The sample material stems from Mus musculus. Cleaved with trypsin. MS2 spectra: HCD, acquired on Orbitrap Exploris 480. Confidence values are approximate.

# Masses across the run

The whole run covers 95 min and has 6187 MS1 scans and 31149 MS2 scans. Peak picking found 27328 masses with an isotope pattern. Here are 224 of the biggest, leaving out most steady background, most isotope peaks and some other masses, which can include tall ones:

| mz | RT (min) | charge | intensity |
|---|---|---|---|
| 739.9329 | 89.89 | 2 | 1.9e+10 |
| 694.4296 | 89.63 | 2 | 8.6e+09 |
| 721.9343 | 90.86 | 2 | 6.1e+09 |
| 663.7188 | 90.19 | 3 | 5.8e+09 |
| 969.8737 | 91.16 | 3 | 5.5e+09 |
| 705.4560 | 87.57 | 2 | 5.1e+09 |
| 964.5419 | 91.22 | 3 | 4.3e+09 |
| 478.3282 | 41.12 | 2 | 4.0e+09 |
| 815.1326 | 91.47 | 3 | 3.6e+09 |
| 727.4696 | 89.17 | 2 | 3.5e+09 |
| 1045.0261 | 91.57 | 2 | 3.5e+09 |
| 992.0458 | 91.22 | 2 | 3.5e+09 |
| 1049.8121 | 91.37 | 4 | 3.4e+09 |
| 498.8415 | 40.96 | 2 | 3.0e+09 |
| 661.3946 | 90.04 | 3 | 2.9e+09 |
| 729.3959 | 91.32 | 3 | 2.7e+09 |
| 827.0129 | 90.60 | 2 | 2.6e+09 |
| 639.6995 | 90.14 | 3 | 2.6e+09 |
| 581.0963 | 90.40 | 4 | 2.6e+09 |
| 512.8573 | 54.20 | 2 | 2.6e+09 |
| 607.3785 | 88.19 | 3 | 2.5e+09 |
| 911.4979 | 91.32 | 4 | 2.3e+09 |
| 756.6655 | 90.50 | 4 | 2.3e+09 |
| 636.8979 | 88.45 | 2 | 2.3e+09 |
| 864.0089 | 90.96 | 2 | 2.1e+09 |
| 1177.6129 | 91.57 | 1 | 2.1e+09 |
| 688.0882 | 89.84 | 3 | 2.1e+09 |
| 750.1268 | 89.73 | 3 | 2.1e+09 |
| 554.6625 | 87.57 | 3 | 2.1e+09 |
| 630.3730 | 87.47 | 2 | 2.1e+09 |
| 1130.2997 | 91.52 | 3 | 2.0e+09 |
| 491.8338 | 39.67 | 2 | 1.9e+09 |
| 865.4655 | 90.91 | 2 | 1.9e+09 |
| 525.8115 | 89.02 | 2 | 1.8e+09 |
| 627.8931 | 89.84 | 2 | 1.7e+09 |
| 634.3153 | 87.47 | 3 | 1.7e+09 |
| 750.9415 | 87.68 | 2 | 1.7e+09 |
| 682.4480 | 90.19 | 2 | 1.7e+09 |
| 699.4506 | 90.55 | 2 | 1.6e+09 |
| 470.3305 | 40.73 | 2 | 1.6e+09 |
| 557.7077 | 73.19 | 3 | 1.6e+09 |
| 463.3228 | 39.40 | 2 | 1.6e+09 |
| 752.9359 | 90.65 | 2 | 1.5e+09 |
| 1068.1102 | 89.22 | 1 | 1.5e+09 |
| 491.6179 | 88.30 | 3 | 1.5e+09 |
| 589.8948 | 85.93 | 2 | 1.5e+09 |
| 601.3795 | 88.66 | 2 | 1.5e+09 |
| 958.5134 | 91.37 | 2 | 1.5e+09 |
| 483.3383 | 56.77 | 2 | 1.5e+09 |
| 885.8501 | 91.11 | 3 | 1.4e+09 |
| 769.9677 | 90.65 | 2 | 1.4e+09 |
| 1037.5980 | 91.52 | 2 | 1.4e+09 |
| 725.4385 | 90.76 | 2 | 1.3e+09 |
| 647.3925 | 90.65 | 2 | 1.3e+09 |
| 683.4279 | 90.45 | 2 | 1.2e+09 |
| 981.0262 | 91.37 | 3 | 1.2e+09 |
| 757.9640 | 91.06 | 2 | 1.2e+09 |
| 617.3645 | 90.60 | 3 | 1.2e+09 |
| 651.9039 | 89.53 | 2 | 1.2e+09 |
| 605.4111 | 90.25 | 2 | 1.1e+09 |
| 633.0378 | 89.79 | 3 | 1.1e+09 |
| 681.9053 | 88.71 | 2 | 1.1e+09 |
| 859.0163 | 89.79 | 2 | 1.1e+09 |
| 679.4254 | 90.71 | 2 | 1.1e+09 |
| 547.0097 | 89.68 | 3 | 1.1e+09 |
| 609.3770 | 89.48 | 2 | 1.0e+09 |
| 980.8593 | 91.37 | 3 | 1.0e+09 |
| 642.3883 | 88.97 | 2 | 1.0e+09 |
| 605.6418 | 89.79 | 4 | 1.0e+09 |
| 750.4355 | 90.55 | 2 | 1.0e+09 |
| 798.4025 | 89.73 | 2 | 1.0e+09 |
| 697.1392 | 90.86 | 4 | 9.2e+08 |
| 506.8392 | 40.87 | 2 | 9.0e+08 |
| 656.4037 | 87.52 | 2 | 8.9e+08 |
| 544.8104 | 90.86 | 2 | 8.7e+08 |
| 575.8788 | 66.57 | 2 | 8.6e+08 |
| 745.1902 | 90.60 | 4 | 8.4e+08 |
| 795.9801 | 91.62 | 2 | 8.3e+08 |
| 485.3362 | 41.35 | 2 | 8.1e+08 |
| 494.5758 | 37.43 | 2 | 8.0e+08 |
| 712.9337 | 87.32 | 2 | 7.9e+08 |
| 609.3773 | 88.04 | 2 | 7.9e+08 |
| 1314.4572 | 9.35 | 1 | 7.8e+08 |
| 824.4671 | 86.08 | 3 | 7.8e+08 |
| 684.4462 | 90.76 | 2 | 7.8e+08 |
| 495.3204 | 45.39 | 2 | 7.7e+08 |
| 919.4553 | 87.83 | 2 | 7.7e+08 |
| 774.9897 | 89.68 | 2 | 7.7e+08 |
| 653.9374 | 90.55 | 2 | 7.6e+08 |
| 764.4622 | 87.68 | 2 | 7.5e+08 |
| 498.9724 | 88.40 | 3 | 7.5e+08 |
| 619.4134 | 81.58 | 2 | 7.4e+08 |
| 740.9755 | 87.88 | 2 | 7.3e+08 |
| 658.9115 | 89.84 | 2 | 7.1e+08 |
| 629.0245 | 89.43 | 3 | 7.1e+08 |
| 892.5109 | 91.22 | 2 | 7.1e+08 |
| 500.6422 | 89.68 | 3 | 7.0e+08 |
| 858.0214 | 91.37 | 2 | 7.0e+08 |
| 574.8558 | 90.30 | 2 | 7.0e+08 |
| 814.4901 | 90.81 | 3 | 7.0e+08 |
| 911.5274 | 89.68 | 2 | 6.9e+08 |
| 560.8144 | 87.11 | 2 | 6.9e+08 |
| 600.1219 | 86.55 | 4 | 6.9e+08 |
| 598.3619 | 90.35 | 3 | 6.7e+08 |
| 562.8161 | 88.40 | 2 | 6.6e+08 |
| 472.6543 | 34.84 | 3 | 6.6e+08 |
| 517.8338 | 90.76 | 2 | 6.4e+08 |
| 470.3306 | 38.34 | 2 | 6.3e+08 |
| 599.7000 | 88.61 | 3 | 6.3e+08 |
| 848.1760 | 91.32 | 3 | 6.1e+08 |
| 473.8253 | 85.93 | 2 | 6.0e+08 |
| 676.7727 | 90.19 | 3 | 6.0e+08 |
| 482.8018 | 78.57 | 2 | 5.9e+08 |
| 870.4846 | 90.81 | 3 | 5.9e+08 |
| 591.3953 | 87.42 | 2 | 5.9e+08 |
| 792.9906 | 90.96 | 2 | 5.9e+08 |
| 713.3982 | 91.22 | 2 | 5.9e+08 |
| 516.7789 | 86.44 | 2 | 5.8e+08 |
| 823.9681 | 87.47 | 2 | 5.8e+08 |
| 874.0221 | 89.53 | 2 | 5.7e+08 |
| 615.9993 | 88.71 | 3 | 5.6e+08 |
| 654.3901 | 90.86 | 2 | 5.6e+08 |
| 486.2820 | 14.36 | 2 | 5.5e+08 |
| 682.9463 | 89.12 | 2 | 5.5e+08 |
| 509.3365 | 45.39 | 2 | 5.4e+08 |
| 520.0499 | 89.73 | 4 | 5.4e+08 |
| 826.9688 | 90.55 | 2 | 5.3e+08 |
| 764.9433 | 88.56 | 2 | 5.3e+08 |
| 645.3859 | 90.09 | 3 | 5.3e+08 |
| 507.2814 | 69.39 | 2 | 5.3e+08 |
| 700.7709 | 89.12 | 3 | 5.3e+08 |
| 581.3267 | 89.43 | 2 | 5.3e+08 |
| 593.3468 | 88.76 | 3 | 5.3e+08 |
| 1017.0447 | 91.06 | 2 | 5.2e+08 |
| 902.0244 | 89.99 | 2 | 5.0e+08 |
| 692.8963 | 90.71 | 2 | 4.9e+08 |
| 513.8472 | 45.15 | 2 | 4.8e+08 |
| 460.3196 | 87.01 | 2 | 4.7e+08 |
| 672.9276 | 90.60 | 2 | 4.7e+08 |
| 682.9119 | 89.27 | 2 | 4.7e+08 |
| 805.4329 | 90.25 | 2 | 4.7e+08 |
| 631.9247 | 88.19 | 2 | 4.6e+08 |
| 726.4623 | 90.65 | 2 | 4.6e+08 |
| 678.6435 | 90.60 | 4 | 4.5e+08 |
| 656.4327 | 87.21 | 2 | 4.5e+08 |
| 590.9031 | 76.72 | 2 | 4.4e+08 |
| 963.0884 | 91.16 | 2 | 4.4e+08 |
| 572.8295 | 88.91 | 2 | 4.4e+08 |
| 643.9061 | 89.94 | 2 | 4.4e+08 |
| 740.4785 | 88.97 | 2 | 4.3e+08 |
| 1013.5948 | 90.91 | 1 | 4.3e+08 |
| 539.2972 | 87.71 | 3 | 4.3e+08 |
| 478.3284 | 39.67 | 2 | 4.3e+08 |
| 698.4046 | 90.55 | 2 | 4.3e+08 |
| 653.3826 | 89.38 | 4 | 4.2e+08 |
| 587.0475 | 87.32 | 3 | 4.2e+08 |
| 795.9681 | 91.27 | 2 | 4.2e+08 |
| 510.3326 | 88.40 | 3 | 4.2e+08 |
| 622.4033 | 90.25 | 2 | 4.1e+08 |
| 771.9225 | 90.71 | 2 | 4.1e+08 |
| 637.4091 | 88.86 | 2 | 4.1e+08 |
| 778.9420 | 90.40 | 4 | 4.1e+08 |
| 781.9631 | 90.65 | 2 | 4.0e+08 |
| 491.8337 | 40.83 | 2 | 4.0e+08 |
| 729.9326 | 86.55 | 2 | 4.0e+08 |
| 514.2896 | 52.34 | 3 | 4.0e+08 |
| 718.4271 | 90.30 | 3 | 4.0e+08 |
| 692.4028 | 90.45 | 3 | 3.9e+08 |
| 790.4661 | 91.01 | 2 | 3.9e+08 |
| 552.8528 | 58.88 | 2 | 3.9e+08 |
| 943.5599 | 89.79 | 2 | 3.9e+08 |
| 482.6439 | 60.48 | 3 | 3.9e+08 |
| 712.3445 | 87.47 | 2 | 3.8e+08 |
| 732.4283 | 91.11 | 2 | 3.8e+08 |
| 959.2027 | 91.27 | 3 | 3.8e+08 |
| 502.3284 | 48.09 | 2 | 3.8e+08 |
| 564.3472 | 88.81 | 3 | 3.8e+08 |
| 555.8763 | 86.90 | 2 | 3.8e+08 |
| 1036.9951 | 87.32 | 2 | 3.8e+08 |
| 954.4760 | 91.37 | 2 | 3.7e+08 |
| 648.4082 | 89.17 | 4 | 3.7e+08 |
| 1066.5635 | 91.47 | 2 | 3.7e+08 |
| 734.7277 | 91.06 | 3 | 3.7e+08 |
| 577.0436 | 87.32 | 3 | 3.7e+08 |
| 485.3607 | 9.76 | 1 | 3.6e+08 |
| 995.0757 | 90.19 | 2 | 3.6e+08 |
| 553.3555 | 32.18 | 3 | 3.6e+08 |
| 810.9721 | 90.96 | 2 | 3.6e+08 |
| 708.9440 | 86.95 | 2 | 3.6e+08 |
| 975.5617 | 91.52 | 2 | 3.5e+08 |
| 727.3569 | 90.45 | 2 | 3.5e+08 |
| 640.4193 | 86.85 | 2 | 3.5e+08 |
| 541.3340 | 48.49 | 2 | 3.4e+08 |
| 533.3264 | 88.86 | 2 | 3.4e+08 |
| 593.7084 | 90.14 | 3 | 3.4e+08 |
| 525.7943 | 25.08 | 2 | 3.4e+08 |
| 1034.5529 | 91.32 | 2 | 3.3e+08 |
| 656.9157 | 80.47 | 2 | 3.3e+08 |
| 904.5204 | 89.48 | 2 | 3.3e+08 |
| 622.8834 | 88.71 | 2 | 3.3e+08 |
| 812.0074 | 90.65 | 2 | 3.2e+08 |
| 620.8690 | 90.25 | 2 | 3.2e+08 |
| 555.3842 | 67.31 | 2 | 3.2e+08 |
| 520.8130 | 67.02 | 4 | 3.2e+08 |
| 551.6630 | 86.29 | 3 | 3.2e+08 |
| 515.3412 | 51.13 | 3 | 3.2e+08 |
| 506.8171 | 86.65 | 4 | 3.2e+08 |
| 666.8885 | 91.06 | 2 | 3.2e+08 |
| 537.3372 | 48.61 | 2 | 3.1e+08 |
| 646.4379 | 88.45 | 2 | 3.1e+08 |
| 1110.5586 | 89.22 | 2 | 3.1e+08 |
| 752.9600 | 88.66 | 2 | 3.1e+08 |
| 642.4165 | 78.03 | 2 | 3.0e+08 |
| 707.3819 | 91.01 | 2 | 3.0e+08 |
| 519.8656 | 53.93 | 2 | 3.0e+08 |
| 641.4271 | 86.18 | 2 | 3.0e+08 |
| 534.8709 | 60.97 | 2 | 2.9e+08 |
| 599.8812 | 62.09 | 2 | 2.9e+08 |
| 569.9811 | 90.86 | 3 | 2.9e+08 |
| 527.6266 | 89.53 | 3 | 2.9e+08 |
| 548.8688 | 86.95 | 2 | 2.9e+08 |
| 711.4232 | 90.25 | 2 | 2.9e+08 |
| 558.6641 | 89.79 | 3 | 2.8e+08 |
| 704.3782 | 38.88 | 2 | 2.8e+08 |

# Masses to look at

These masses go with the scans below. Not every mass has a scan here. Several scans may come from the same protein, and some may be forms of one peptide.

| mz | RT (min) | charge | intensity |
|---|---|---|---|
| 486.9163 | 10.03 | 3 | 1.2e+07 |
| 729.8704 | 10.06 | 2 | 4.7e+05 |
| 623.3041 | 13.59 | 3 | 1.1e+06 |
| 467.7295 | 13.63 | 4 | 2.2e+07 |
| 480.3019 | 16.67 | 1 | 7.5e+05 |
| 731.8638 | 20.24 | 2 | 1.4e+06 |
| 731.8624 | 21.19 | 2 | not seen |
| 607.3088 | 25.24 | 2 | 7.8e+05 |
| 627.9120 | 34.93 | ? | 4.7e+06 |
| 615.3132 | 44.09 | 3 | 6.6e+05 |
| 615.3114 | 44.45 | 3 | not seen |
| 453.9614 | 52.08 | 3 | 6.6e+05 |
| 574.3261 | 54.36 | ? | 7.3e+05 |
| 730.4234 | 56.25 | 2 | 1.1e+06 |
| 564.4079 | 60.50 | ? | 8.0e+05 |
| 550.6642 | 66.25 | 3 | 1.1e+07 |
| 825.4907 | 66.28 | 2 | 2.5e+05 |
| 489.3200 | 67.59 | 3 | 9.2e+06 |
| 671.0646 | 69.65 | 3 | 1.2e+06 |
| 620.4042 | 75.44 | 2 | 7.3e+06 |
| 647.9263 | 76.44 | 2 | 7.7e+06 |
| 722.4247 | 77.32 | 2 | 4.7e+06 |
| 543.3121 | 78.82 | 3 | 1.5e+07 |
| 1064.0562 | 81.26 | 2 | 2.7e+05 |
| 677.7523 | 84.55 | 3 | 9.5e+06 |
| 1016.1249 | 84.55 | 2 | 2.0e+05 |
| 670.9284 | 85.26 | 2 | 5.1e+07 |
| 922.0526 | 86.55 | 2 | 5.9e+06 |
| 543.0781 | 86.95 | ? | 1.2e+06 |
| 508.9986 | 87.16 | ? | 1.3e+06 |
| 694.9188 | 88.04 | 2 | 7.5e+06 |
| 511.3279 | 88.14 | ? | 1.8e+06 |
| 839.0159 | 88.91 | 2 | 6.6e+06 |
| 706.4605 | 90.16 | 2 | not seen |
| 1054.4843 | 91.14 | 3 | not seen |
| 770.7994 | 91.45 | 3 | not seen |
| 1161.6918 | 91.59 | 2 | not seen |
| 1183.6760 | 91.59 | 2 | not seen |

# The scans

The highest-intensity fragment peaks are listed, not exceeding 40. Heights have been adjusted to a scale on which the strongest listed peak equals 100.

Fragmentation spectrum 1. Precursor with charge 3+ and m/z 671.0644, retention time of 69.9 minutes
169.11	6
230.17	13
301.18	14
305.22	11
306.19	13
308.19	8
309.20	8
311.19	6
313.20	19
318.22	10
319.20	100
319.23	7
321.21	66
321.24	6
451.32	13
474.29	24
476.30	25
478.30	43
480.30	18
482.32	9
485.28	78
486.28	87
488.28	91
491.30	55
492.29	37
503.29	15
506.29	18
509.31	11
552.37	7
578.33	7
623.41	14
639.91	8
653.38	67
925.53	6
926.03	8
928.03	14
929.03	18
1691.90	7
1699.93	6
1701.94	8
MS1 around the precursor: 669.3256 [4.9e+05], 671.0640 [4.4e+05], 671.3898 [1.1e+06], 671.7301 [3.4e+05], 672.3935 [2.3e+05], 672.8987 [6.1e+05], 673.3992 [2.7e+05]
Peptide: (+304.21)-K(+304.21)DSFSSQATK(+304.21)
Match probability: 90%
Other possibilities: none
Protein: WD repeat-containing protein 91 (Wdr91, Q7TMQ7)
Ion assignments: 451.32 y1, 552.37 y2, 623.41 y3, 925.53 y6, 578.33 b5-H2O 2+, 305.22 cleaved tag

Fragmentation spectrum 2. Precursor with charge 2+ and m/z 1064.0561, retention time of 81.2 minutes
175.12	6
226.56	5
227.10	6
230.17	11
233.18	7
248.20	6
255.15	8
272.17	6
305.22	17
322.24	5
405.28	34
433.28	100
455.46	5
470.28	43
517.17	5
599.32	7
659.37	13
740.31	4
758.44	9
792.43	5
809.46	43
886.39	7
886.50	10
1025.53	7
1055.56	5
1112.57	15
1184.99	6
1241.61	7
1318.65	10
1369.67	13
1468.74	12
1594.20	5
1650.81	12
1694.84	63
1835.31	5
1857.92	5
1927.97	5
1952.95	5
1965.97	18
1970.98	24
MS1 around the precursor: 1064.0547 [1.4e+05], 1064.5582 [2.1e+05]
Peptide: (+304.21)-QPEVQESSEPIEPTPR
Match probability: 99%
Other possibilities: none
Protein: Actin filament-associated protein 1-like 2 (Afap1l2, Q5DTU0)
Ion assignments: 175.12 y1, 272.17 y2, 470.28 y4, 599.32 y5, 809.46 y7, 1025.53 y9, 1112.57 y10, 1241.61 y11, 1369.67 y12, 1468.74 y13, 1694.84 y15, 433.28 b1, 659.37 b3, 758.44 b4, 886.50 b5, 1318.65 b9, 255.15 y2-NH3, 792.43 y7-NH3, 405.28 a1, 227.10 internal PE, 305.22 cleaved tag

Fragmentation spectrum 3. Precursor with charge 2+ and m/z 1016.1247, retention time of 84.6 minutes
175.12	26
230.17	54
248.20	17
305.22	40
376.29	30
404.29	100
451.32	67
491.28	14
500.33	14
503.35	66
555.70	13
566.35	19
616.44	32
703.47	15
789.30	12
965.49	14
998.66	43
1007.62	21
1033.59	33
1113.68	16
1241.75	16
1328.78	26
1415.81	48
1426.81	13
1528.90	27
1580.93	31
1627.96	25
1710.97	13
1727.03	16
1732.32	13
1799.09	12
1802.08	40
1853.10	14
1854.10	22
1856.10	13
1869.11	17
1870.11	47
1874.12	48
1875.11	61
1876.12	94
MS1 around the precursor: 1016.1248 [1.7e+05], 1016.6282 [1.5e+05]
Peptide: (+304.21)-VVLSSQDK(+304.21)DK(+304.21)
Match probability: 99%
Other possibilities: none
Protein: BOS complex subunit NOMO1 (Nomo1, Q6GQT9)
Ion assignments: 451.32 y1, 566.35 y2, 998.66 y3, 1113.68 y4, 1241.75 y5, 1328.78 y6, 1415.81 y7, 1528.90 y8, 1627.96 y9, 404.29 b1, 503.35 b2, 616.44 b3, 703.47 b4, 1033.59 b7, 1580.93 b9, 376.29 a1, 1007.62 precursor-NH3 2+, 305.22 cleaved tag

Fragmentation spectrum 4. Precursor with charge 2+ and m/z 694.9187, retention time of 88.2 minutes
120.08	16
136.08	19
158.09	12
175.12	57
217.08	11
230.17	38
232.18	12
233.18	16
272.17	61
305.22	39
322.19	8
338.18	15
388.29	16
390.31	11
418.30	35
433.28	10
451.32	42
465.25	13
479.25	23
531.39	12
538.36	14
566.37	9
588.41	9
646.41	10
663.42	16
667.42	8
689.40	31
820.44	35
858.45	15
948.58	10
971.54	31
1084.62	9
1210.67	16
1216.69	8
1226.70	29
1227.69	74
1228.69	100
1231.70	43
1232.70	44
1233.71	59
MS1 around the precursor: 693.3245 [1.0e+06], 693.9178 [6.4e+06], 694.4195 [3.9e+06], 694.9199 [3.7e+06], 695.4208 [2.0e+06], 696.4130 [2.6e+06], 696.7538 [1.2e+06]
Peptide: (+304.21)-LLGPANSGLSR
Match probability: 70%
Other possibilities: none
Protein: Nucleoside diphosphate kinase homolog 7 (Nme7, Q9QXL8), if the peptide is right
Ion assignments: 175.12 y1, 858.45 y9, 971.54 y10, 418.30 b1, 531.39 b2, 588.41 b3, 158.09 y1-NH3, 390.31 a1, 305.22 cleaved tag

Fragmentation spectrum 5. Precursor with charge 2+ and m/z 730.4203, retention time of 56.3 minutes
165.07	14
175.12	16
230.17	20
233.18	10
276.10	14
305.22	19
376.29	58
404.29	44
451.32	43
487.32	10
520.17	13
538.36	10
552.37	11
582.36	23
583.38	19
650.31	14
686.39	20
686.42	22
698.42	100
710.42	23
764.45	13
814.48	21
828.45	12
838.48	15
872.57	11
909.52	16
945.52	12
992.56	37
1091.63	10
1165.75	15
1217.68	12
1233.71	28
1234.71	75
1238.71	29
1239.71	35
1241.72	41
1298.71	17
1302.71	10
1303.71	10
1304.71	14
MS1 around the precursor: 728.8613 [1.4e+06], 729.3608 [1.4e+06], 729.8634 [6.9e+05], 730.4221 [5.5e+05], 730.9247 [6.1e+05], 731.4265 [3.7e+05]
Peptide: (+304.21)-VM(+15.99)AQQMK(+304.21)
Match probability: 99%
Other possibilities: none
Protein: Inactive phospholipase C-like protein 1 (Plcl1, Q3USB7)
Ion assignments: 451.32 y1, 582.36 y2, 710.42 y3, 838.48 y4, 909.52 y5, 404.29 b1, 992.56 y6-CH4SO, 487.32 b2-CH4SO, 686.42 b4-CH4SO, 814.48 b5-CH4SO, 945.52 b6-CH4SO, 376.29 a1, 698.42 precursor-CH4SO 2+, 305.22 cleaved tag

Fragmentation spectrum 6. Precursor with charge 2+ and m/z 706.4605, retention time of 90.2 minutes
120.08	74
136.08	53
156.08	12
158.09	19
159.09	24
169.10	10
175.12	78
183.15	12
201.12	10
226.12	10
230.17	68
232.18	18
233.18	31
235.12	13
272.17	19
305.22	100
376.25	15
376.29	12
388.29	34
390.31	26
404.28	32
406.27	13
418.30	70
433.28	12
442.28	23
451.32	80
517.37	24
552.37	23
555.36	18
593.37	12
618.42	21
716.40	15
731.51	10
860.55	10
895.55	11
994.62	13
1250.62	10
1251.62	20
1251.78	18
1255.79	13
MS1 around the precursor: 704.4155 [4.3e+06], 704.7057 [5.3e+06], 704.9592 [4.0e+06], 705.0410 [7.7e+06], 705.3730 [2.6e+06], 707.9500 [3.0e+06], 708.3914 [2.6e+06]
Peptide: (+304.21)-IVTLETK(+304.21)
Match probability: 98%
Other possibilities: none
Protein: Small conductance calcium-activated potassium channel protein 2 (Kcnn2, P58390)
Ion assignments: 451.32 y1, 552.37 y2, 895.55 y5, 994.62 y6, 418.30 b1, 517.37 b2, 618.42 b3, 731.51 b4, 860.55 b5, 390.31 a1, 305.22 cleaved tag

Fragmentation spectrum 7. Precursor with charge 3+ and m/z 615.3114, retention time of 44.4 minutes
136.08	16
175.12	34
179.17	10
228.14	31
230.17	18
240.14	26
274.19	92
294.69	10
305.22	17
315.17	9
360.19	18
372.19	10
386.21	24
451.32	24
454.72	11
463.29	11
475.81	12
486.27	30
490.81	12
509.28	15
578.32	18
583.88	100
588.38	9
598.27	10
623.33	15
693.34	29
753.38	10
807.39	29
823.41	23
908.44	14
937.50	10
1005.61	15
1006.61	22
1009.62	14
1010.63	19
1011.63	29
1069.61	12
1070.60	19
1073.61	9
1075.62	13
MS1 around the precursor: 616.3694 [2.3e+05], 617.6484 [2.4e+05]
Peptide: (+304.21)-SADDNTLAEHPDVR
Match probability: 99%
Other possibilities: none
Protein: Protein phosphatase 1 regulatory subunit 3F (Ppp1r3f, Q9JIG4)
Ion assignments: 175.12 y1, 274.19 y2, 486.27 y4, 623.33 y5, 823.41 y7, 463.29 b2, 578.32 b3, 693.34 b4, 807.39 b5, 908.44 b6, 372.19 y3-NH3, 305.22 cleaved tag

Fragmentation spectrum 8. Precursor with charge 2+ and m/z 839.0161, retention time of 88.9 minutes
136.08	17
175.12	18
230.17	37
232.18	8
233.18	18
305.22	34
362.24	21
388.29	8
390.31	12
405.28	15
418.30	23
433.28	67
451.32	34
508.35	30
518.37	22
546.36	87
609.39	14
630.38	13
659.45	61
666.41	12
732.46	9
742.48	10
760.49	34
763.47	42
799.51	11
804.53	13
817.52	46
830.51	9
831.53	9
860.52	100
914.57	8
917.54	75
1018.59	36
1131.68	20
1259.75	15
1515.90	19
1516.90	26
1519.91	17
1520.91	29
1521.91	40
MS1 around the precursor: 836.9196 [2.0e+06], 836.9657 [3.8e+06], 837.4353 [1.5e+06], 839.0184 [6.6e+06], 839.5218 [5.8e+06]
Peptide: (+304.21)-GAILTGPPGTGK(+304.21)
Match probability: 99%
Other possibilities: none
Protein: Mitochondrial inner membrane m-AAA protease component AFG3L2 (Afg3l2, Q8JZQ2)
Ion assignments: 451.32 y1, 508.35 y2, 609.39 y3, 666.41 y4, 763.47 y5, 860.52 y6, 917.54 y7, 1018.59 y8, 1131.68 y9, 362.24 b1, 433.28 b2, 546.36 b3, 659.45 b4, 760.49 b5, 817.52 b6, 914.57 b7, 742.48 b5-H2O, 799.51 b6-H2O, 405.28 a2, 518.37 a3, 830.51 precursor-NH3 2+, 305.22 cleaved tag

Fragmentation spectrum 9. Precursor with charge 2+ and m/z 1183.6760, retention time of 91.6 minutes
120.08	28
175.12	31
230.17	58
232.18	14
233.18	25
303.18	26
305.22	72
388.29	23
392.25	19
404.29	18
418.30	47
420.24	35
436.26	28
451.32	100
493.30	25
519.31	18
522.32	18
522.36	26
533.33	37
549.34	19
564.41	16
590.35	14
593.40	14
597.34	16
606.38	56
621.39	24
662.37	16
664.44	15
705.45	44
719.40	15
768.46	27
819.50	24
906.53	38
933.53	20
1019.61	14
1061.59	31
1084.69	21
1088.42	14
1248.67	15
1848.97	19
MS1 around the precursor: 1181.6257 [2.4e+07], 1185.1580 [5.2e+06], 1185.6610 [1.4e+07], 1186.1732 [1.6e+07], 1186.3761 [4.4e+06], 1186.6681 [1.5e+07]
Peptide: (+304.21)-LDEGTIQWIVDQAAAK(+304.21)
Match probability: 99%
Other possibilities: none
Protein: Myotubularin-related protein 5 (Sbf1, Q6ZPE2)
Ion assignments: 451.32 y1, 522.36 y2, 593.40 y3, 664.44 y4, 418.30 b1, 533.33 b2, 662.37 b3, 719.40 b4, 933.53 b6, 1061.59 b7, 305.22 cleaved tag

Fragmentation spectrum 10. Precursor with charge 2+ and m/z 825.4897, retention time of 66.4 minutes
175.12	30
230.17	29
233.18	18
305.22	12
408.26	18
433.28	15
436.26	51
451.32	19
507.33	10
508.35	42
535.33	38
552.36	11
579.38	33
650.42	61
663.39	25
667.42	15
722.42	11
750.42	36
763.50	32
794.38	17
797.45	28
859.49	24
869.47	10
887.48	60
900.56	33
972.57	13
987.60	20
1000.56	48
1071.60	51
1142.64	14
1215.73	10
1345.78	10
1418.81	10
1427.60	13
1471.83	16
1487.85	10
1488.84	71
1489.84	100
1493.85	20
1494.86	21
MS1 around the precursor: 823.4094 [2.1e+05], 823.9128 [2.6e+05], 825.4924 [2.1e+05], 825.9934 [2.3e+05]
Peptide: (+304.21)-MVQSHLAAGK(+304.21)
Match probability: 99%
Other possibilities: none
Protein: Synaptotagmin-7 (Syt7, A0A498WGM0)
Ion assignments: 451.32 y1, 508.35 y2, 579.38 y3, 650.42 y4, 763.50 y5, 900.56 y6, 987.60 y7, 436.26 b1, 535.33 b2, 663.39 b3, 750.42 b4, 887.48 b5, 1000.56 b6, 1071.60 b7, 1142.64 b8, 869.47 b5-H2O, 408.26 a1, 507.33 a2, 722.42 a4, 859.49 a5, 972.57 a6, 305.22 cleaved tag

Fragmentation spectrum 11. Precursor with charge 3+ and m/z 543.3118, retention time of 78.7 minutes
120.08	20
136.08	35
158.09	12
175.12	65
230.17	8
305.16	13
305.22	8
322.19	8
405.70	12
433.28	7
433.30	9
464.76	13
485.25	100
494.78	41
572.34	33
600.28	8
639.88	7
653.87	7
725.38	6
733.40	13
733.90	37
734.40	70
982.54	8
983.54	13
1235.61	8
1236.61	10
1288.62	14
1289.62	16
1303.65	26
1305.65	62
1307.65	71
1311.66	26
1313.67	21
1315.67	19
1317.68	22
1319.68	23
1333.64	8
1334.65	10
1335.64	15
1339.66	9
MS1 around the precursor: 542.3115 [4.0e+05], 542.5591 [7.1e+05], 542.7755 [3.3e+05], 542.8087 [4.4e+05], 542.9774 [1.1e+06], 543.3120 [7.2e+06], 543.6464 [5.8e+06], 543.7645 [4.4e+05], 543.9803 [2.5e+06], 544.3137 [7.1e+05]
Peptide: (+304.21)-QK(+304.21)YDYFR
Match probability: 99%
Other possibilities: none
Protein: E3 ubiquitin-protein ligase NEDD4-like (Nedd4l, Q8CFI0)
Ion assignments: 175.12 y1, 322.19 y2, 485.25 y3, 600.28 y4, 433.28 b1, 433.30 b2 2+, 572.34 b4 2+, 653.87 b5 2+, 158.09 y1-NH3, 305.16 y2-NH3, 120.08 imm. F, 136.08 imm. Y, 305.22 cleaved tag

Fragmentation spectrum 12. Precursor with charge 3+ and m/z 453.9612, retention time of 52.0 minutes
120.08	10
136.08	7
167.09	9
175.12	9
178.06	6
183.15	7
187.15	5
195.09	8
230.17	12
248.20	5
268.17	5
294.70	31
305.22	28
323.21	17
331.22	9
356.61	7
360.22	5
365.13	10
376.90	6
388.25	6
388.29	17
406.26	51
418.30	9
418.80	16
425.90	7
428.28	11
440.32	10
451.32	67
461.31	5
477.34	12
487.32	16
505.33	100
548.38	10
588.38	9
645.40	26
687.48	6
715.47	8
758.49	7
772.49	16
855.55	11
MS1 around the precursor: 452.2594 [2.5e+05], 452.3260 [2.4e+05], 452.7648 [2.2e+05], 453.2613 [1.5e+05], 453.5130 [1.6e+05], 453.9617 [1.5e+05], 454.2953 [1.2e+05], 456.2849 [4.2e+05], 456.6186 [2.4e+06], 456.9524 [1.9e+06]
Peptide: (+304.21)-TVPLGHK(+304.21)
Match probability: 99%
Other possibilities: none
Protein: Mediator of DNA damage checkpoint protein 1 (Mdc1, Q5PSV9)
Ion assignments: 451.32 y1, 588.38 y2, 294.70 y2 2+, 645.40 y3, 323.21 y3 2+, 758.49 y4, 855.55 y5, 428.28 y5 2+, 406.26 b1, 505.33 b2, 715.47 b4, 772.49 b5, 487.32 b2-H2O, 477.34 a2, 687.48 a4, 167.09 internal GH-CO, 195.09 internal GH, 268.17 internal PLG, 305.22 cleaved tag

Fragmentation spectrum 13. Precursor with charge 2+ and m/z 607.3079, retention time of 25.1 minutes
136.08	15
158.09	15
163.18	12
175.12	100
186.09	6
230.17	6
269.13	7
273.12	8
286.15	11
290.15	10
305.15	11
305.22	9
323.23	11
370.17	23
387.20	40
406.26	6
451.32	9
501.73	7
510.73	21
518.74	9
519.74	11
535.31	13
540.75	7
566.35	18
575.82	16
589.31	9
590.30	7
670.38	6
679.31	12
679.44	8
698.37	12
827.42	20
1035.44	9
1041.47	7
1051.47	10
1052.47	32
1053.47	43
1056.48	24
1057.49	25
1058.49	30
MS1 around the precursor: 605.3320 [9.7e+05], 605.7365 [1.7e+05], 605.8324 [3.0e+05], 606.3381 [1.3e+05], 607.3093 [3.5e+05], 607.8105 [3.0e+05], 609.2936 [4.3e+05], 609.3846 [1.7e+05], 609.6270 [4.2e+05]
Peptide: (+304.21)-TEYEPDR
Match probability: 99%
Other possibilities: none
Protein: Neuronal vesicle trafficking-associated protein 1 (Nsg1, Q62092)
Ion assignments: 175.12 y1, 290.15 y2, 387.20 y3, 679.31 y5, 406.26 b1, 535.31 b2, 698.37 b3, 827.42 b4, 158.09 y1-NH3, 273.12 y2-NH3, 370.17 y3-NH3, 670.38 a3, 136.08 imm. Y, 305.22 cleaved tag

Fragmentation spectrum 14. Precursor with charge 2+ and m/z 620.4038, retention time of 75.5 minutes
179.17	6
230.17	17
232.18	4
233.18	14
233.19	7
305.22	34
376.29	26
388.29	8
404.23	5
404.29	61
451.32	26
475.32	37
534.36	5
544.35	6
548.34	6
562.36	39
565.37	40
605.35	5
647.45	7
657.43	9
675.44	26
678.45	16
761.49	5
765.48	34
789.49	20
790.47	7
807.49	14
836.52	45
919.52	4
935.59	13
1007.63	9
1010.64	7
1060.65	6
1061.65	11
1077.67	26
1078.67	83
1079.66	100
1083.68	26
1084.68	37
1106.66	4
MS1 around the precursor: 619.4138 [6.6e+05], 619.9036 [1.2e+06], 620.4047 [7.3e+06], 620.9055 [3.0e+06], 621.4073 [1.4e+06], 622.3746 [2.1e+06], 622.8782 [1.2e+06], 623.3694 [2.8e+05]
Peptide: (+304.21)-VAVTGGK(+304.21)
Match probability: 25%
Other possibilities: none
Protein: T-cell receptor beta chain V region C5 (P04213), if the peptide is right
Ion assignments: 451.32 y1, 565.37 y3, 765.48 y5, 836.52 y6, 404.29 b1, 475.32 b2, 675.44 b4, 789.49 b6, 548.34 y3-NH3, 657.43 b4-H2O, 376.29 a1, 647.45 a4, 761.49 a6, 305.22 cleaved tag

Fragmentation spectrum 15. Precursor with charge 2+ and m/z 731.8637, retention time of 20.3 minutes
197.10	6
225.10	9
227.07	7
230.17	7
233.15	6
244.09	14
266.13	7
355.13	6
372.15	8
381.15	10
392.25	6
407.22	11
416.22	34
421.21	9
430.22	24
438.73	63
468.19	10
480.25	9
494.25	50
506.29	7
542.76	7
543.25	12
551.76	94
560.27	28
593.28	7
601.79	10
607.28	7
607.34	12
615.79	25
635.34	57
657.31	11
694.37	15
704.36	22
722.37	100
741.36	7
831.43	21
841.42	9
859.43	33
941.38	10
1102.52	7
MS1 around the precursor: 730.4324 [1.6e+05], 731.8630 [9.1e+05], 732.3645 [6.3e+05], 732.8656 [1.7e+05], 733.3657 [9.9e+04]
Peptide: (+304.21)-SGGESHQDQTL
Match probability: 99%
Other possibilities: none
Protein: Isoform 2 of cAMP-regulated phosphoprotein 21 (Arpp21, Q9DCB4-2)
Ion assignments: 233.15 y2, 741.36 y6, 392.25 b1, 506.29 b3, 635.34 b4, 722.37 b5, 859.43 b6, 430.22 b6 2+, 494.25 b7 2+, 1102.52 b8, 551.76 b8 2+, 615.79 b9 2+, 704.36 b5-H2O, 841.42 b6-H2O, 421.21 b6-H2O 2+, 542.76 b8-H2O 2+, 543.25 b8-NH3 2+, 607.28 b9-NH3 2+, 657.31 b10-H2O 2+, 607.34 a4, 694.37 a5, 831.43 a6, 197.10 internal SH-CO, 225.10 internal SH, 244.09 internal QD, 266.13 internal HQ, 372.15 internal QDQ, 381.15 internal HQD, 468.19 internal SHQD

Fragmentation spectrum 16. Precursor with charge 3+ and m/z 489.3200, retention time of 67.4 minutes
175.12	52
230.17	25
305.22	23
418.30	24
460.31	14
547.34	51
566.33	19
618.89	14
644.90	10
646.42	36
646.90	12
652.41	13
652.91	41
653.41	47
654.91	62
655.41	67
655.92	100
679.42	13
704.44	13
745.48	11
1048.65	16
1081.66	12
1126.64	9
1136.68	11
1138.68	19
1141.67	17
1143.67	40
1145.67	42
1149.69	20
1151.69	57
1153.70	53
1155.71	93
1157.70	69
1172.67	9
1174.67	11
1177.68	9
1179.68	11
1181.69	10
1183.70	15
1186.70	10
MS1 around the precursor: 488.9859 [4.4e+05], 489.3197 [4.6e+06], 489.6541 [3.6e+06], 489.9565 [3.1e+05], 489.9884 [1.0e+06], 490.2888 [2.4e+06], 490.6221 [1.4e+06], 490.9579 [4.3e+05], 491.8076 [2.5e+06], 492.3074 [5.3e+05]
Peptide: (+304.21)-LEVVNK(+304.21)R
Match probability: 95%
Other possibilities: none
Protein: Mitochondrial inner membrane m-AAA protease component AFG3L2 (Afg3l2, Q8JZQ2)
Ion assignments: 175.12 y1, 460.31 y5 2+, 1048.65 y6, 418.30 b1, 547.34 b2, 646.42 b3, 745.48 b4, 704.44 y3-NH3, 305.22 cleaved tag

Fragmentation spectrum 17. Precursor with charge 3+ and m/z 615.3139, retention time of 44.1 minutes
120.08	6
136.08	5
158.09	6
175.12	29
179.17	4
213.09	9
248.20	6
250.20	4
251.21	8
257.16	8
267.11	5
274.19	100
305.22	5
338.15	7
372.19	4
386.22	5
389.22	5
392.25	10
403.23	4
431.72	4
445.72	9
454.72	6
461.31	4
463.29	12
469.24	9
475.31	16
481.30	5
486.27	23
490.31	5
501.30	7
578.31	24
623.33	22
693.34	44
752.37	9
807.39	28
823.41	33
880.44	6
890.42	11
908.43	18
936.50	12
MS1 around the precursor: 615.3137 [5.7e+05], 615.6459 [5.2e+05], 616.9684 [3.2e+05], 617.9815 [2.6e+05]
Same precursor as scan 7 and at about the same time. The peaks in common include that scan's b4, b5, b6, y1, y2, y4, y5 and y7.
Peptide: (+304.21)-SADDNTLAEHPDVR
Match probability: 99%
Other possibilities: none
Protein: Protein phosphatase 1 regulatory subunit 3F (Ppp1r3f, Q9JIG4)
Ion assignments: 175.12 y1, 274.19 y2, 389.22 y3, 486.27 y4, 623.33 y5, 752.37 y6, 823.41 y7, 936.50 y8, 392.25 b1, 463.29 b2, 578.31 b3, 693.34 b4, 807.39 b5, 908.43 b6, 158.09 y1-NH3, 257.16 y2-NH3, 372.19 y3-NH3, 469.24 y4-NH3, 890.42 b6-H2O, 880.44 a6, 213.09 internal PD, 267.11 internal EH, 338.15 internal AEH, 305.22 cleaved tag

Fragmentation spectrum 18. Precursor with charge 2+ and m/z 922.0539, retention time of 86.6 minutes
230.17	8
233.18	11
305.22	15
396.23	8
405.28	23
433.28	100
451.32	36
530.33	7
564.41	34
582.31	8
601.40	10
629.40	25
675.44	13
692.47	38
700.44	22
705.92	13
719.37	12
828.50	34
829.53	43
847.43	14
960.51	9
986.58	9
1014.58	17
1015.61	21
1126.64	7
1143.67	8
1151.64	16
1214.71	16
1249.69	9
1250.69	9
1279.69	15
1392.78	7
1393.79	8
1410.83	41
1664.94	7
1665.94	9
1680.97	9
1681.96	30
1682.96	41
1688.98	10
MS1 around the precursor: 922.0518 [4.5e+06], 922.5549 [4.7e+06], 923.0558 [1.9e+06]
Peptide: (+304.21)-QPVAQWHQLK(+304.21)
Match probability: 99%
Other possibilities: none
Protein: Synaptotagmin-7 (Syt7, A0A498WGM0)
Ion assignments: 451.32 y1, 564.41 y2, 692.47 y3, 829.53 y4, 1015.61 y5, 1143.67 y6, 1214.71 y7, 1410.83 y9, 705.92 y9 2+, 433.28 b1, 530.33 b2, 629.40 b3, 700.44 b4, 828.50 b5, 1014.58 b6, 1151.64 b7, 1279.69 b8, 1392.78 b9, 675.44 y3-NH3, 1126.64 y6-NH3, 1393.79 y9-NH3, 405.28 a1, 601.40 a3, 986.58 a6, 396.23 internal PVAQ, 582.31 internal PVAQW, 719.37 internal PVAQWH, 305.22 cleaved tag

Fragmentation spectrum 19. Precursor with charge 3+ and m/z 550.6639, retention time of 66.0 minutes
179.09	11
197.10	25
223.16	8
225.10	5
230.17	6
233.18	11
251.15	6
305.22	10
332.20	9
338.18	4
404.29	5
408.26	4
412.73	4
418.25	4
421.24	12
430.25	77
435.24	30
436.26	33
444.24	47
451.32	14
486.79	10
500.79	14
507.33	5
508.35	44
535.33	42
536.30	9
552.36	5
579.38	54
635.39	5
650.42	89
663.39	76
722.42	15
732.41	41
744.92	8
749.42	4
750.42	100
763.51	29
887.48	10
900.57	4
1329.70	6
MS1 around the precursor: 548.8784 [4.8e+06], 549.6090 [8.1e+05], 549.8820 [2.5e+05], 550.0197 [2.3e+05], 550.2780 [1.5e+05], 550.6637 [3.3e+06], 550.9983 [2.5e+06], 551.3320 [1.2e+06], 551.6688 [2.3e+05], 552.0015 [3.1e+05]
The same neutral mass as scan 10, in a different charge state and at about the same time. The peaks in common include that scan's b4, b5, y1, y2, y3, y4, y5 and y6.
Peptide: (+304.21)-MVQSHLAAGK(+304.21)
Match probability: 99%
Other possibilities: none
Protein: Synaptotagmin-7 (Syt7, A0A498WGM0)
Ion assignments: 451.32 y1, 508.35 y2, 579.38 y3, 650.42 y4, 763.51 y5, 900.57 y6, 436.26 b1, 535.33 b2, 663.39 b3, 750.42 b4, 887.48 b5, 444.24 b5 2+, 500.79 b6 2+, 536.30 b7 2+, 732.41 b4-H2O, 435.24 b5-H2O 2+, 408.26 a1, 507.33 a2, 635.39 a3, 722.42 a4, 197.10 internal SH-CO, 223.16 internal HL-CO, 225.10 internal SH, 251.15 internal HL, 338.18 internal SHL, 305.22 cleaved tag

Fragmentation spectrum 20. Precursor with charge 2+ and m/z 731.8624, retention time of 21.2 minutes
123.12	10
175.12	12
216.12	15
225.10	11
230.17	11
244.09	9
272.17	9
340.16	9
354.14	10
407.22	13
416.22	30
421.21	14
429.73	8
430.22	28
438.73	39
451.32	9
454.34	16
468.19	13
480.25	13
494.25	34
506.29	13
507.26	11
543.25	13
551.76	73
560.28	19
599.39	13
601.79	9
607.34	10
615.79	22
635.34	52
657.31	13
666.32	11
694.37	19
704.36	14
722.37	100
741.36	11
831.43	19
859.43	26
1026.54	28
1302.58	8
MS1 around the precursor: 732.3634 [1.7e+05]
Same precursor as scan 15. The peaks in common include scan 15's b4, b5, b6, b6 2+, b7 2+, b8 2+, b9 2+ and y6.
Peptide: (+304.21)-SGGESHQDQTL
Match probability: 99%
Other possibilities: none
Protein: Isoform 2 of cAMP-regulated phosphoprotein 21 (Arpp21, Q9DCB4-2)
Ion assignments: 741.36 y6, 506.29 b3, 635.34 b4, 722.37 b5, 859.43 b6, 430.22 b6 2+, 494.25 b7 2+, 551.76 b8 2+, 615.79 b9 2+, 666.32 b10 2+, 704.36 b5-H2O, 421.21 b6-H2O 2+, 543.25 b8-NH3 2+, 657.31 b10-H2O 2+, 607.34 a4, 694.37 a5, 831.43 a6, 225.10 internal SH, 244.09 internal QD, 354.14 internal ESH, 468.19 internal SHQD

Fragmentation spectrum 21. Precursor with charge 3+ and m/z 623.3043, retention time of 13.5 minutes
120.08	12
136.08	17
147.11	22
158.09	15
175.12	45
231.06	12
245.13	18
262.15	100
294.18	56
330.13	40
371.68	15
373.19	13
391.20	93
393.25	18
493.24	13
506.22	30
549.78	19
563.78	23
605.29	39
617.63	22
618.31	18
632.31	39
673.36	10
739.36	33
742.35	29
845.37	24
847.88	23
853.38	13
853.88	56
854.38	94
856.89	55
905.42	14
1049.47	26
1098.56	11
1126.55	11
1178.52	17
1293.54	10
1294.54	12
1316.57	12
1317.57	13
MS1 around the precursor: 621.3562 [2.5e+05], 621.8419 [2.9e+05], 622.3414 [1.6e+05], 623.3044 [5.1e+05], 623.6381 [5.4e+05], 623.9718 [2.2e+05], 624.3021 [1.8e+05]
Peptide: (+304.21)-NRDEGSYHVDESR
Match probability: 99%
Other possibilities: none
Protein: Neurexin-1-beta (Nrxn1, P0DI97)
Ion assignments: 175.12 y1, 262.15 y2, 391.20 y3, 506.22 y4, 605.29 y5, 742.35 y6, 371.68 y6 2+, 905.42 y7, 1049.47 y9, 1178.52 y10, 1293.54 y11, 1126.55 b7, 563.78 b7 2+, 632.31 b8 2+, 739.36 b10 2+, 158.09 y1-NH3, 245.13 y2-NH3, 373.19 y3-H2O, 673.36 b3-NH3, 1098.56 a7, 617.63 precursor-NH3 3+, 136.08 imm. Y, 1294.54 y11 iso1

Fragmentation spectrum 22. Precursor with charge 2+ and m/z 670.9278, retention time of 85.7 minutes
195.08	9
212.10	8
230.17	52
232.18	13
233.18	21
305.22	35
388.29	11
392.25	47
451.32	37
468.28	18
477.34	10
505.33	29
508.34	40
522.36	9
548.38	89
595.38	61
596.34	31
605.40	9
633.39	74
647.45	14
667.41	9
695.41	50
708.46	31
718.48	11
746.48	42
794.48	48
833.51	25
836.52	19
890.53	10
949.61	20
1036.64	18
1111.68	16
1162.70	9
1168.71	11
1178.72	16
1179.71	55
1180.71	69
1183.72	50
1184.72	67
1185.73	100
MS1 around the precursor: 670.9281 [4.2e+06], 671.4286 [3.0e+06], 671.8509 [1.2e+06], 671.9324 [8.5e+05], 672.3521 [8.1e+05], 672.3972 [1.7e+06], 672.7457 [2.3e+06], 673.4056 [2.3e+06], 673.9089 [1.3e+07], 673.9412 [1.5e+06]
Peptide: (+304.21)-SLQLSGK(+304.21)
Match probability: 99%
Other possibilities: none
Protein: BOS complex subunit NOMO1 (Nomo1, Q6GQT9)
Ion assignments: 451.32 y1, 508.34 y2, 595.38 y3, 708.46 y4, 836.52 y5, 949.61 y6, 392.25 b1, 505.33 b2, 633.39 b3, 746.48 b4, 833.51 b5, 890.53 b6, 477.34 a2, 605.40 a3, 718.48 a4, 305.22 cleaved tag

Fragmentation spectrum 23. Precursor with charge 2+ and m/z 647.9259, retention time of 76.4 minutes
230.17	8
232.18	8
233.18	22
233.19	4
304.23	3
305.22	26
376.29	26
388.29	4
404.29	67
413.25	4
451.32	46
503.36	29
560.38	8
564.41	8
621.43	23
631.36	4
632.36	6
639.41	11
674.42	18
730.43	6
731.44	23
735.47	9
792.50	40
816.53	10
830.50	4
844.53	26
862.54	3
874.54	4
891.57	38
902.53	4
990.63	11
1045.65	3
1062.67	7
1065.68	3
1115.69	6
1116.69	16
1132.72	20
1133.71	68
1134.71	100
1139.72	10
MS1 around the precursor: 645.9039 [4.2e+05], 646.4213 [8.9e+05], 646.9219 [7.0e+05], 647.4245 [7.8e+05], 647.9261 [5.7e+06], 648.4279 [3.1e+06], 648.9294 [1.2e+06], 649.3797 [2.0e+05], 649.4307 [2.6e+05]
Peptide: (+304.21)-VVGNGIK(+304.21)
Match probability: 98%
Other possibilities: none
Protein: Glypican-5 (Gpc5, Q8CAL5)
Ion assignments: 451.32 y1, 564.41 y2, 621.43 y3, 735.47 y4, 792.50 y5, 891.57 y6, 404.29 b1, 503.36 b2, 560.38 b3, 674.42 b4, 731.44 b5, 844.53 b6, 874.54 y6-NH3, 376.29 a1, 816.53 a6, 639.41 precursor-NH3 2+, 305.22 cleaved tag

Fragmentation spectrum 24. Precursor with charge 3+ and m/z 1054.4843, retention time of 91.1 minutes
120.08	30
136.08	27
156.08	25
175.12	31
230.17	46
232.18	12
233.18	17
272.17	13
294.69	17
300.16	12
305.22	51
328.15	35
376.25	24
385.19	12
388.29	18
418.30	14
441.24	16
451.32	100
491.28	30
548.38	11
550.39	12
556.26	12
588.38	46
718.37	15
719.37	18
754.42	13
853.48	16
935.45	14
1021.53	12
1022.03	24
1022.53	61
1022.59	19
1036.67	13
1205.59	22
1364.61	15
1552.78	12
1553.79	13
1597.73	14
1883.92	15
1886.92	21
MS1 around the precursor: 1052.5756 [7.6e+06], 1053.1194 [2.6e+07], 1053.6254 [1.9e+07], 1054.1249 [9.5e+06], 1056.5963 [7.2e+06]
Peptide: (+42.01)-ADVLDLHEAGGEDFAMDEDGDESIHK(+304.21)
Match probability: 90%
Other possibilities: none
Protein: RNA-binding protein 8A (Rbm8a, Q9CWZ3)
Ion assignments: 451.32 y1, 588.38 y2, 294.69 y2 2+, 328.15 b3, 441.24 b4, 556.26 b5, 935.45 b8, 1364.61 b13, 300.16 a3, 120.08 imm. F, 305.22 cleaved tag

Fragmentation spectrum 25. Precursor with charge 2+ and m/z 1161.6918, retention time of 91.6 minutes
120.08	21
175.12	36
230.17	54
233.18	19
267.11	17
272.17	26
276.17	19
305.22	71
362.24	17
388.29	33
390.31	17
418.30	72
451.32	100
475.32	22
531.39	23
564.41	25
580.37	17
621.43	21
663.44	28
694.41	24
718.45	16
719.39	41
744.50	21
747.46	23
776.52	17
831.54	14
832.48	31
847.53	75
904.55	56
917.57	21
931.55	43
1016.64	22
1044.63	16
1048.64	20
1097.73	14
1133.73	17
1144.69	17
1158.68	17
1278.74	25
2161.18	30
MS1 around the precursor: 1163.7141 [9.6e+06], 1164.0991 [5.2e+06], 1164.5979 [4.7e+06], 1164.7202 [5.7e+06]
Peptide: (+304.21)-IEGDLVLGGLFPINEK(+304.21)
Match probability: 98%
Other possibilities: none
Protein: Metabotropic glutamate receptor 3 (Grm3, Q9QYS2)
Ion assignments: 451.32 y1, 580.37 y2, 694.41 y3, 904.55 y5, 1278.74 y9, 418.30 b1, 719.39 b4, 832.48 b5, 931.55 b6, 1044.63 b7, 1158.68 b9, 390.31 a1, 1016.64 a7, 120.08 imm. F, 305.22 cleaved tag

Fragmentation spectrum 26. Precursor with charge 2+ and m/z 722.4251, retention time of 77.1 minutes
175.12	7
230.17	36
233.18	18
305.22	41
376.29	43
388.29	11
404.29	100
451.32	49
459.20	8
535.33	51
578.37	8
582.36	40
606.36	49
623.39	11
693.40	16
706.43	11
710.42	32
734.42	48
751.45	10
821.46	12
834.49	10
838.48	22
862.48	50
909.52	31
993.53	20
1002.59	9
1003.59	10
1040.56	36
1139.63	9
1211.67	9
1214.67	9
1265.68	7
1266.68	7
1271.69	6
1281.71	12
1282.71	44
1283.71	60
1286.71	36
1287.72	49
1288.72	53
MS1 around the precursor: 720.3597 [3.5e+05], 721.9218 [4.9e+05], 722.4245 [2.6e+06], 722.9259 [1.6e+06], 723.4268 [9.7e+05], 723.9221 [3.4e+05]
Against scan 5, the neutral mass is about 15.99 Da lighter. The peaks in common include that scan's b1, y1, y2, y3, y4 and y5.
Peptide: (+304.21)-VMAQQMK(+304.21)
Match probability: 99%
Other possibilities: none
Protein: Inactive phospholipase C-like protein 1 (Plcl1, Q3USB7)
Ion assignments: 451.32 y1, 582.36 y2, 710.42 y3, 838.48 y4, 909.52 y5, 1040.56 y6, 404.29 b1, 535.33 b2, 606.36 b3, 734.42 b4, 862.48 b5, 993.53 b6, 693.40 y3-NH3, 821.46 y4-NH3, 376.29 a1, 578.37 a3, 706.43 a4, 834.49 a5, 459.20 internal MAQQ, 305.22 cleaved tag

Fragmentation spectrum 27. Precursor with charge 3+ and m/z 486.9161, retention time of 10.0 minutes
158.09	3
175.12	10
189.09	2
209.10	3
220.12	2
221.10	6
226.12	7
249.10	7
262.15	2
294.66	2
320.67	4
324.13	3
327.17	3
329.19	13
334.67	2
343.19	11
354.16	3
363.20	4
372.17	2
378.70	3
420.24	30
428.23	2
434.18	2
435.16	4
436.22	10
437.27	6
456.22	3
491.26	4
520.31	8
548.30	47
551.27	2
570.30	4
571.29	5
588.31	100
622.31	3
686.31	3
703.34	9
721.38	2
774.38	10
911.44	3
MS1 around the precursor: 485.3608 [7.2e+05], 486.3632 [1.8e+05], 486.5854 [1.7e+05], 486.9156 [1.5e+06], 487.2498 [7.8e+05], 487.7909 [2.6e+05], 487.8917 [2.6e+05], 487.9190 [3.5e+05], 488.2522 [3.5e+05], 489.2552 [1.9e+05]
Peptide: (+304.21)-DQHADPQTSR
Match probability: 99%
Other possibilities: none
Protein: RasGAP-activating-like protein 1 (Rasal1, Q9Z268)
Ion assignments: 175.12 y1, 262.15 y2, 363.20 y3, 491.26 y4, 588.31 y5, 294.66 y5 2+, 703.34 y6, 774.38 y7, 911.44 y8, 456.22 y8 2+, 420.24 b1, 548.30 b2, 343.19 b3 2+, 378.70 b4 2+, 436.22 b5 2+, 158.09 y1-NH3, 570.30 y5-H2O, 571.29 y5-NH3, 686.31 y6-NH3, 334.67 b3-NH3 2+, 520.31 a2, 189.09 internal TS, 209.10 internal HA, 226.12 internal PQ, 324.13 internal HAD, 327.17 internal PQT

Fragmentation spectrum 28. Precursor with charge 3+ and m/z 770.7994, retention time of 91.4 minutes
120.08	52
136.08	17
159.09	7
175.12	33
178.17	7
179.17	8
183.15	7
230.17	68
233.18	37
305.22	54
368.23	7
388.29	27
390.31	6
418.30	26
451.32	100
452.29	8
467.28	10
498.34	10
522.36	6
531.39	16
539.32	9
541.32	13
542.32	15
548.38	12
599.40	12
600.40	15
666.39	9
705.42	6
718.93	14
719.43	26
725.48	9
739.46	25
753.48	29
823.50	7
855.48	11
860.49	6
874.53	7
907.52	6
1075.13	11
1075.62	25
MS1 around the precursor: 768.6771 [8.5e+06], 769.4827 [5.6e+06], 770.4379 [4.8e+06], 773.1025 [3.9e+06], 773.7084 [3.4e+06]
Peptide: (+304.21)-LLEVDNRVVLPMELPIR
Match probability: 60%
Other possibilities: none
Protein: Cytochrome c oxidase subunit 2 (Mtco2, P00405), if the peptide is right
Ion assignments: 175.12 y1, 498.34 y4, 855.48 y7, 718.93 y12 2+, 418.30 b1, 531.39 b2, 874.53 b5, 368.23 y3-NH3, 390.31 a1, 305.22 cleaved tag

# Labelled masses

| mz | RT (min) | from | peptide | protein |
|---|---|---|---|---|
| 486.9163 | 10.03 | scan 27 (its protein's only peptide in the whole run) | (+304.21)-DQHADPQTSR | Rasal1 (rests on one peptide) |
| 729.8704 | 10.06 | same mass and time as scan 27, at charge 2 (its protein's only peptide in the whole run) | (+304.21)-DQHADPQTSR | Rasal1 (rests on one peptide) |
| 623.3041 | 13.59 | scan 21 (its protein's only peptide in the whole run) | (+304.21)-NRDEGSYHVDESR | Nrxn1 (rests on one peptide) |
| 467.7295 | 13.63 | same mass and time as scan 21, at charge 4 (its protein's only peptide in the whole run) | (+304.21)-NRDEGSYHVDESR | Nrxn1 (rests on one peptide) |
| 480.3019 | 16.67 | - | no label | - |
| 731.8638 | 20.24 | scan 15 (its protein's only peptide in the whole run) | (+304.21)-SGGESHQDQTL | Arpp21 (rests on one peptide) |
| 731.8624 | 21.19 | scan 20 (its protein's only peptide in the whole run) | (+304.21)-SGGESHQDQTL | Arpp21 (rests on one peptide) |
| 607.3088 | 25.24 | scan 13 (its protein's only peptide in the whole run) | (+304.21)-TEYEPDR | Nsg1 (rests on one peptide) |
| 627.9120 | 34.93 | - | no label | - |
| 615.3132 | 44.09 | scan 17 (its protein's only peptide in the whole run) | (+304.21)-SADDNTLAEHPDVR | Ppp1r3f (rests on one peptide) |
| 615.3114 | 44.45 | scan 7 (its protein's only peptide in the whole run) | (+304.21)-SADDNTLAEHPDVR | Ppp1r3f (rests on one peptide) |
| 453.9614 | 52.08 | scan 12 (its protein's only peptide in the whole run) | (+304.21)-TVPLGHK(+304.21) | Mdc1 (rests on one peptide) |
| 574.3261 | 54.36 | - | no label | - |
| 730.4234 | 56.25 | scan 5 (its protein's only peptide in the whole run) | (+304.21)-VM(+15.99)AQQMK(+304.21) | Plcl1 (rests on one peptide) |
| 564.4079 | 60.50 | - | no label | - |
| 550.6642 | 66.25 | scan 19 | (+304.21)-MVQSHLAAGK(+304.21) | Syt7 |
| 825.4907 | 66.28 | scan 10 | (+304.21)-MVQSHLAAGK(+304.21) | Syt7 |
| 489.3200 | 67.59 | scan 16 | (+304.21)-LEVVNK(+304.21)R | Afg3l2 |
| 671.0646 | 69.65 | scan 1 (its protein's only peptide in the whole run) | (+304.21)-K(+304.21)DSFSSQATK(+304.21) | Wdr91 (rests on one peptide) |
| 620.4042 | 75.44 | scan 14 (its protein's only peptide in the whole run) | (+304.21)-VAVTGGK(+304.21) (only a guess) | T-cell receptor beta chain V region C5 (P04213), if the peptide is right (rests on one peptide) |
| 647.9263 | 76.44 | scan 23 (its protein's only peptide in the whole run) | (+304.21)-VVGNGIK(+304.21) | Gpc5 (rests on one peptide) |
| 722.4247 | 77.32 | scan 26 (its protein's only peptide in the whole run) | (+304.21)-VMAQQMK(+304.21) | Plcl1 (rests on one peptide) |
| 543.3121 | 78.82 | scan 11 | (+304.21)-QK(+304.21)YDYFR | Nedd4l |
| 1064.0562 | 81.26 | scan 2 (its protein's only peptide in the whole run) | (+304.21)-QPEVQESSEPIEPTPR | Afap1l2 (rests on one peptide) |
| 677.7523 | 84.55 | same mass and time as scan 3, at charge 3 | (+304.21)-VVLSSQDK(+304.21)DK(+304.21) | Nomo1 |
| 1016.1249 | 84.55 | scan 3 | (+304.21)-VVLSSQDK(+304.21)DK(+304.21) | Nomo1 |
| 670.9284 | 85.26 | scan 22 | (+304.21)-SLQLSGK(+304.21) | Nomo1 |
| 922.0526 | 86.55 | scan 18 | (+304.21)-QPVAQWHQLK(+304.21) | Syt7 |
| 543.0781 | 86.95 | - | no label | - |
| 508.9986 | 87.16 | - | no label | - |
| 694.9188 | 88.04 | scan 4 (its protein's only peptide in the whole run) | (+304.21)-LLGPANSGLSR (uncertain) | Nme7, if the peptide is right (rests on one peptide) |
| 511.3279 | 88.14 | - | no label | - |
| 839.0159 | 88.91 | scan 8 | (+304.21)-GAILTGPPGTGK(+304.21) | Afg3l2 |
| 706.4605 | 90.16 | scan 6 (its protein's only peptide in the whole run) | (+304.21)-IVTLETK(+304.21) | Kcnn2 (rests on one peptide) |
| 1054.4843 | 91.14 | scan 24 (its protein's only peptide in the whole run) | (+42.01)-ADVLDLHEAGGEDFAMDEDGDESIHK(+304.21) | Rbm8a (rests on one peptide) |
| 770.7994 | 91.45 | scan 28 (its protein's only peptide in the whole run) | (+304.21)-LLEVDNRVVLPMELPIR (uncertain) | Mtco2, if the peptide is right (rests on one peptide) |
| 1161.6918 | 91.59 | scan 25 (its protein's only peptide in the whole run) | (+304.21)-IEGDLVLGGLFPINEK(+304.21) | Grm3 (rests on one peptide) |
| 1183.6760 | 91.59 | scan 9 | (+304.21)-LDEGTIQWIVDQAAAK(+304.21) | Sbf1 |

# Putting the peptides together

- Scans 3 and 22: 2 peptides of BOS complex subunit NOMO1 (Nomo1, Q6GQT9). These scans cover residues 423-432 and 525-531 of its 1214 residues.
- Scans 8 and 16: 2 peptides of Mitochondrial inner membrane m-AAA protease component AFG3L2 (Afg3l2, Q8JZQ2). These scans cover residues 187-193 and 342-353 of its 802 residues.
- Scans 10, 18 and 19: 2 peptides of Synaptotagmin-7 (Syt7, A0A498WGM0). These scans cover residues 178-187 and 677-686 of its 687 residues.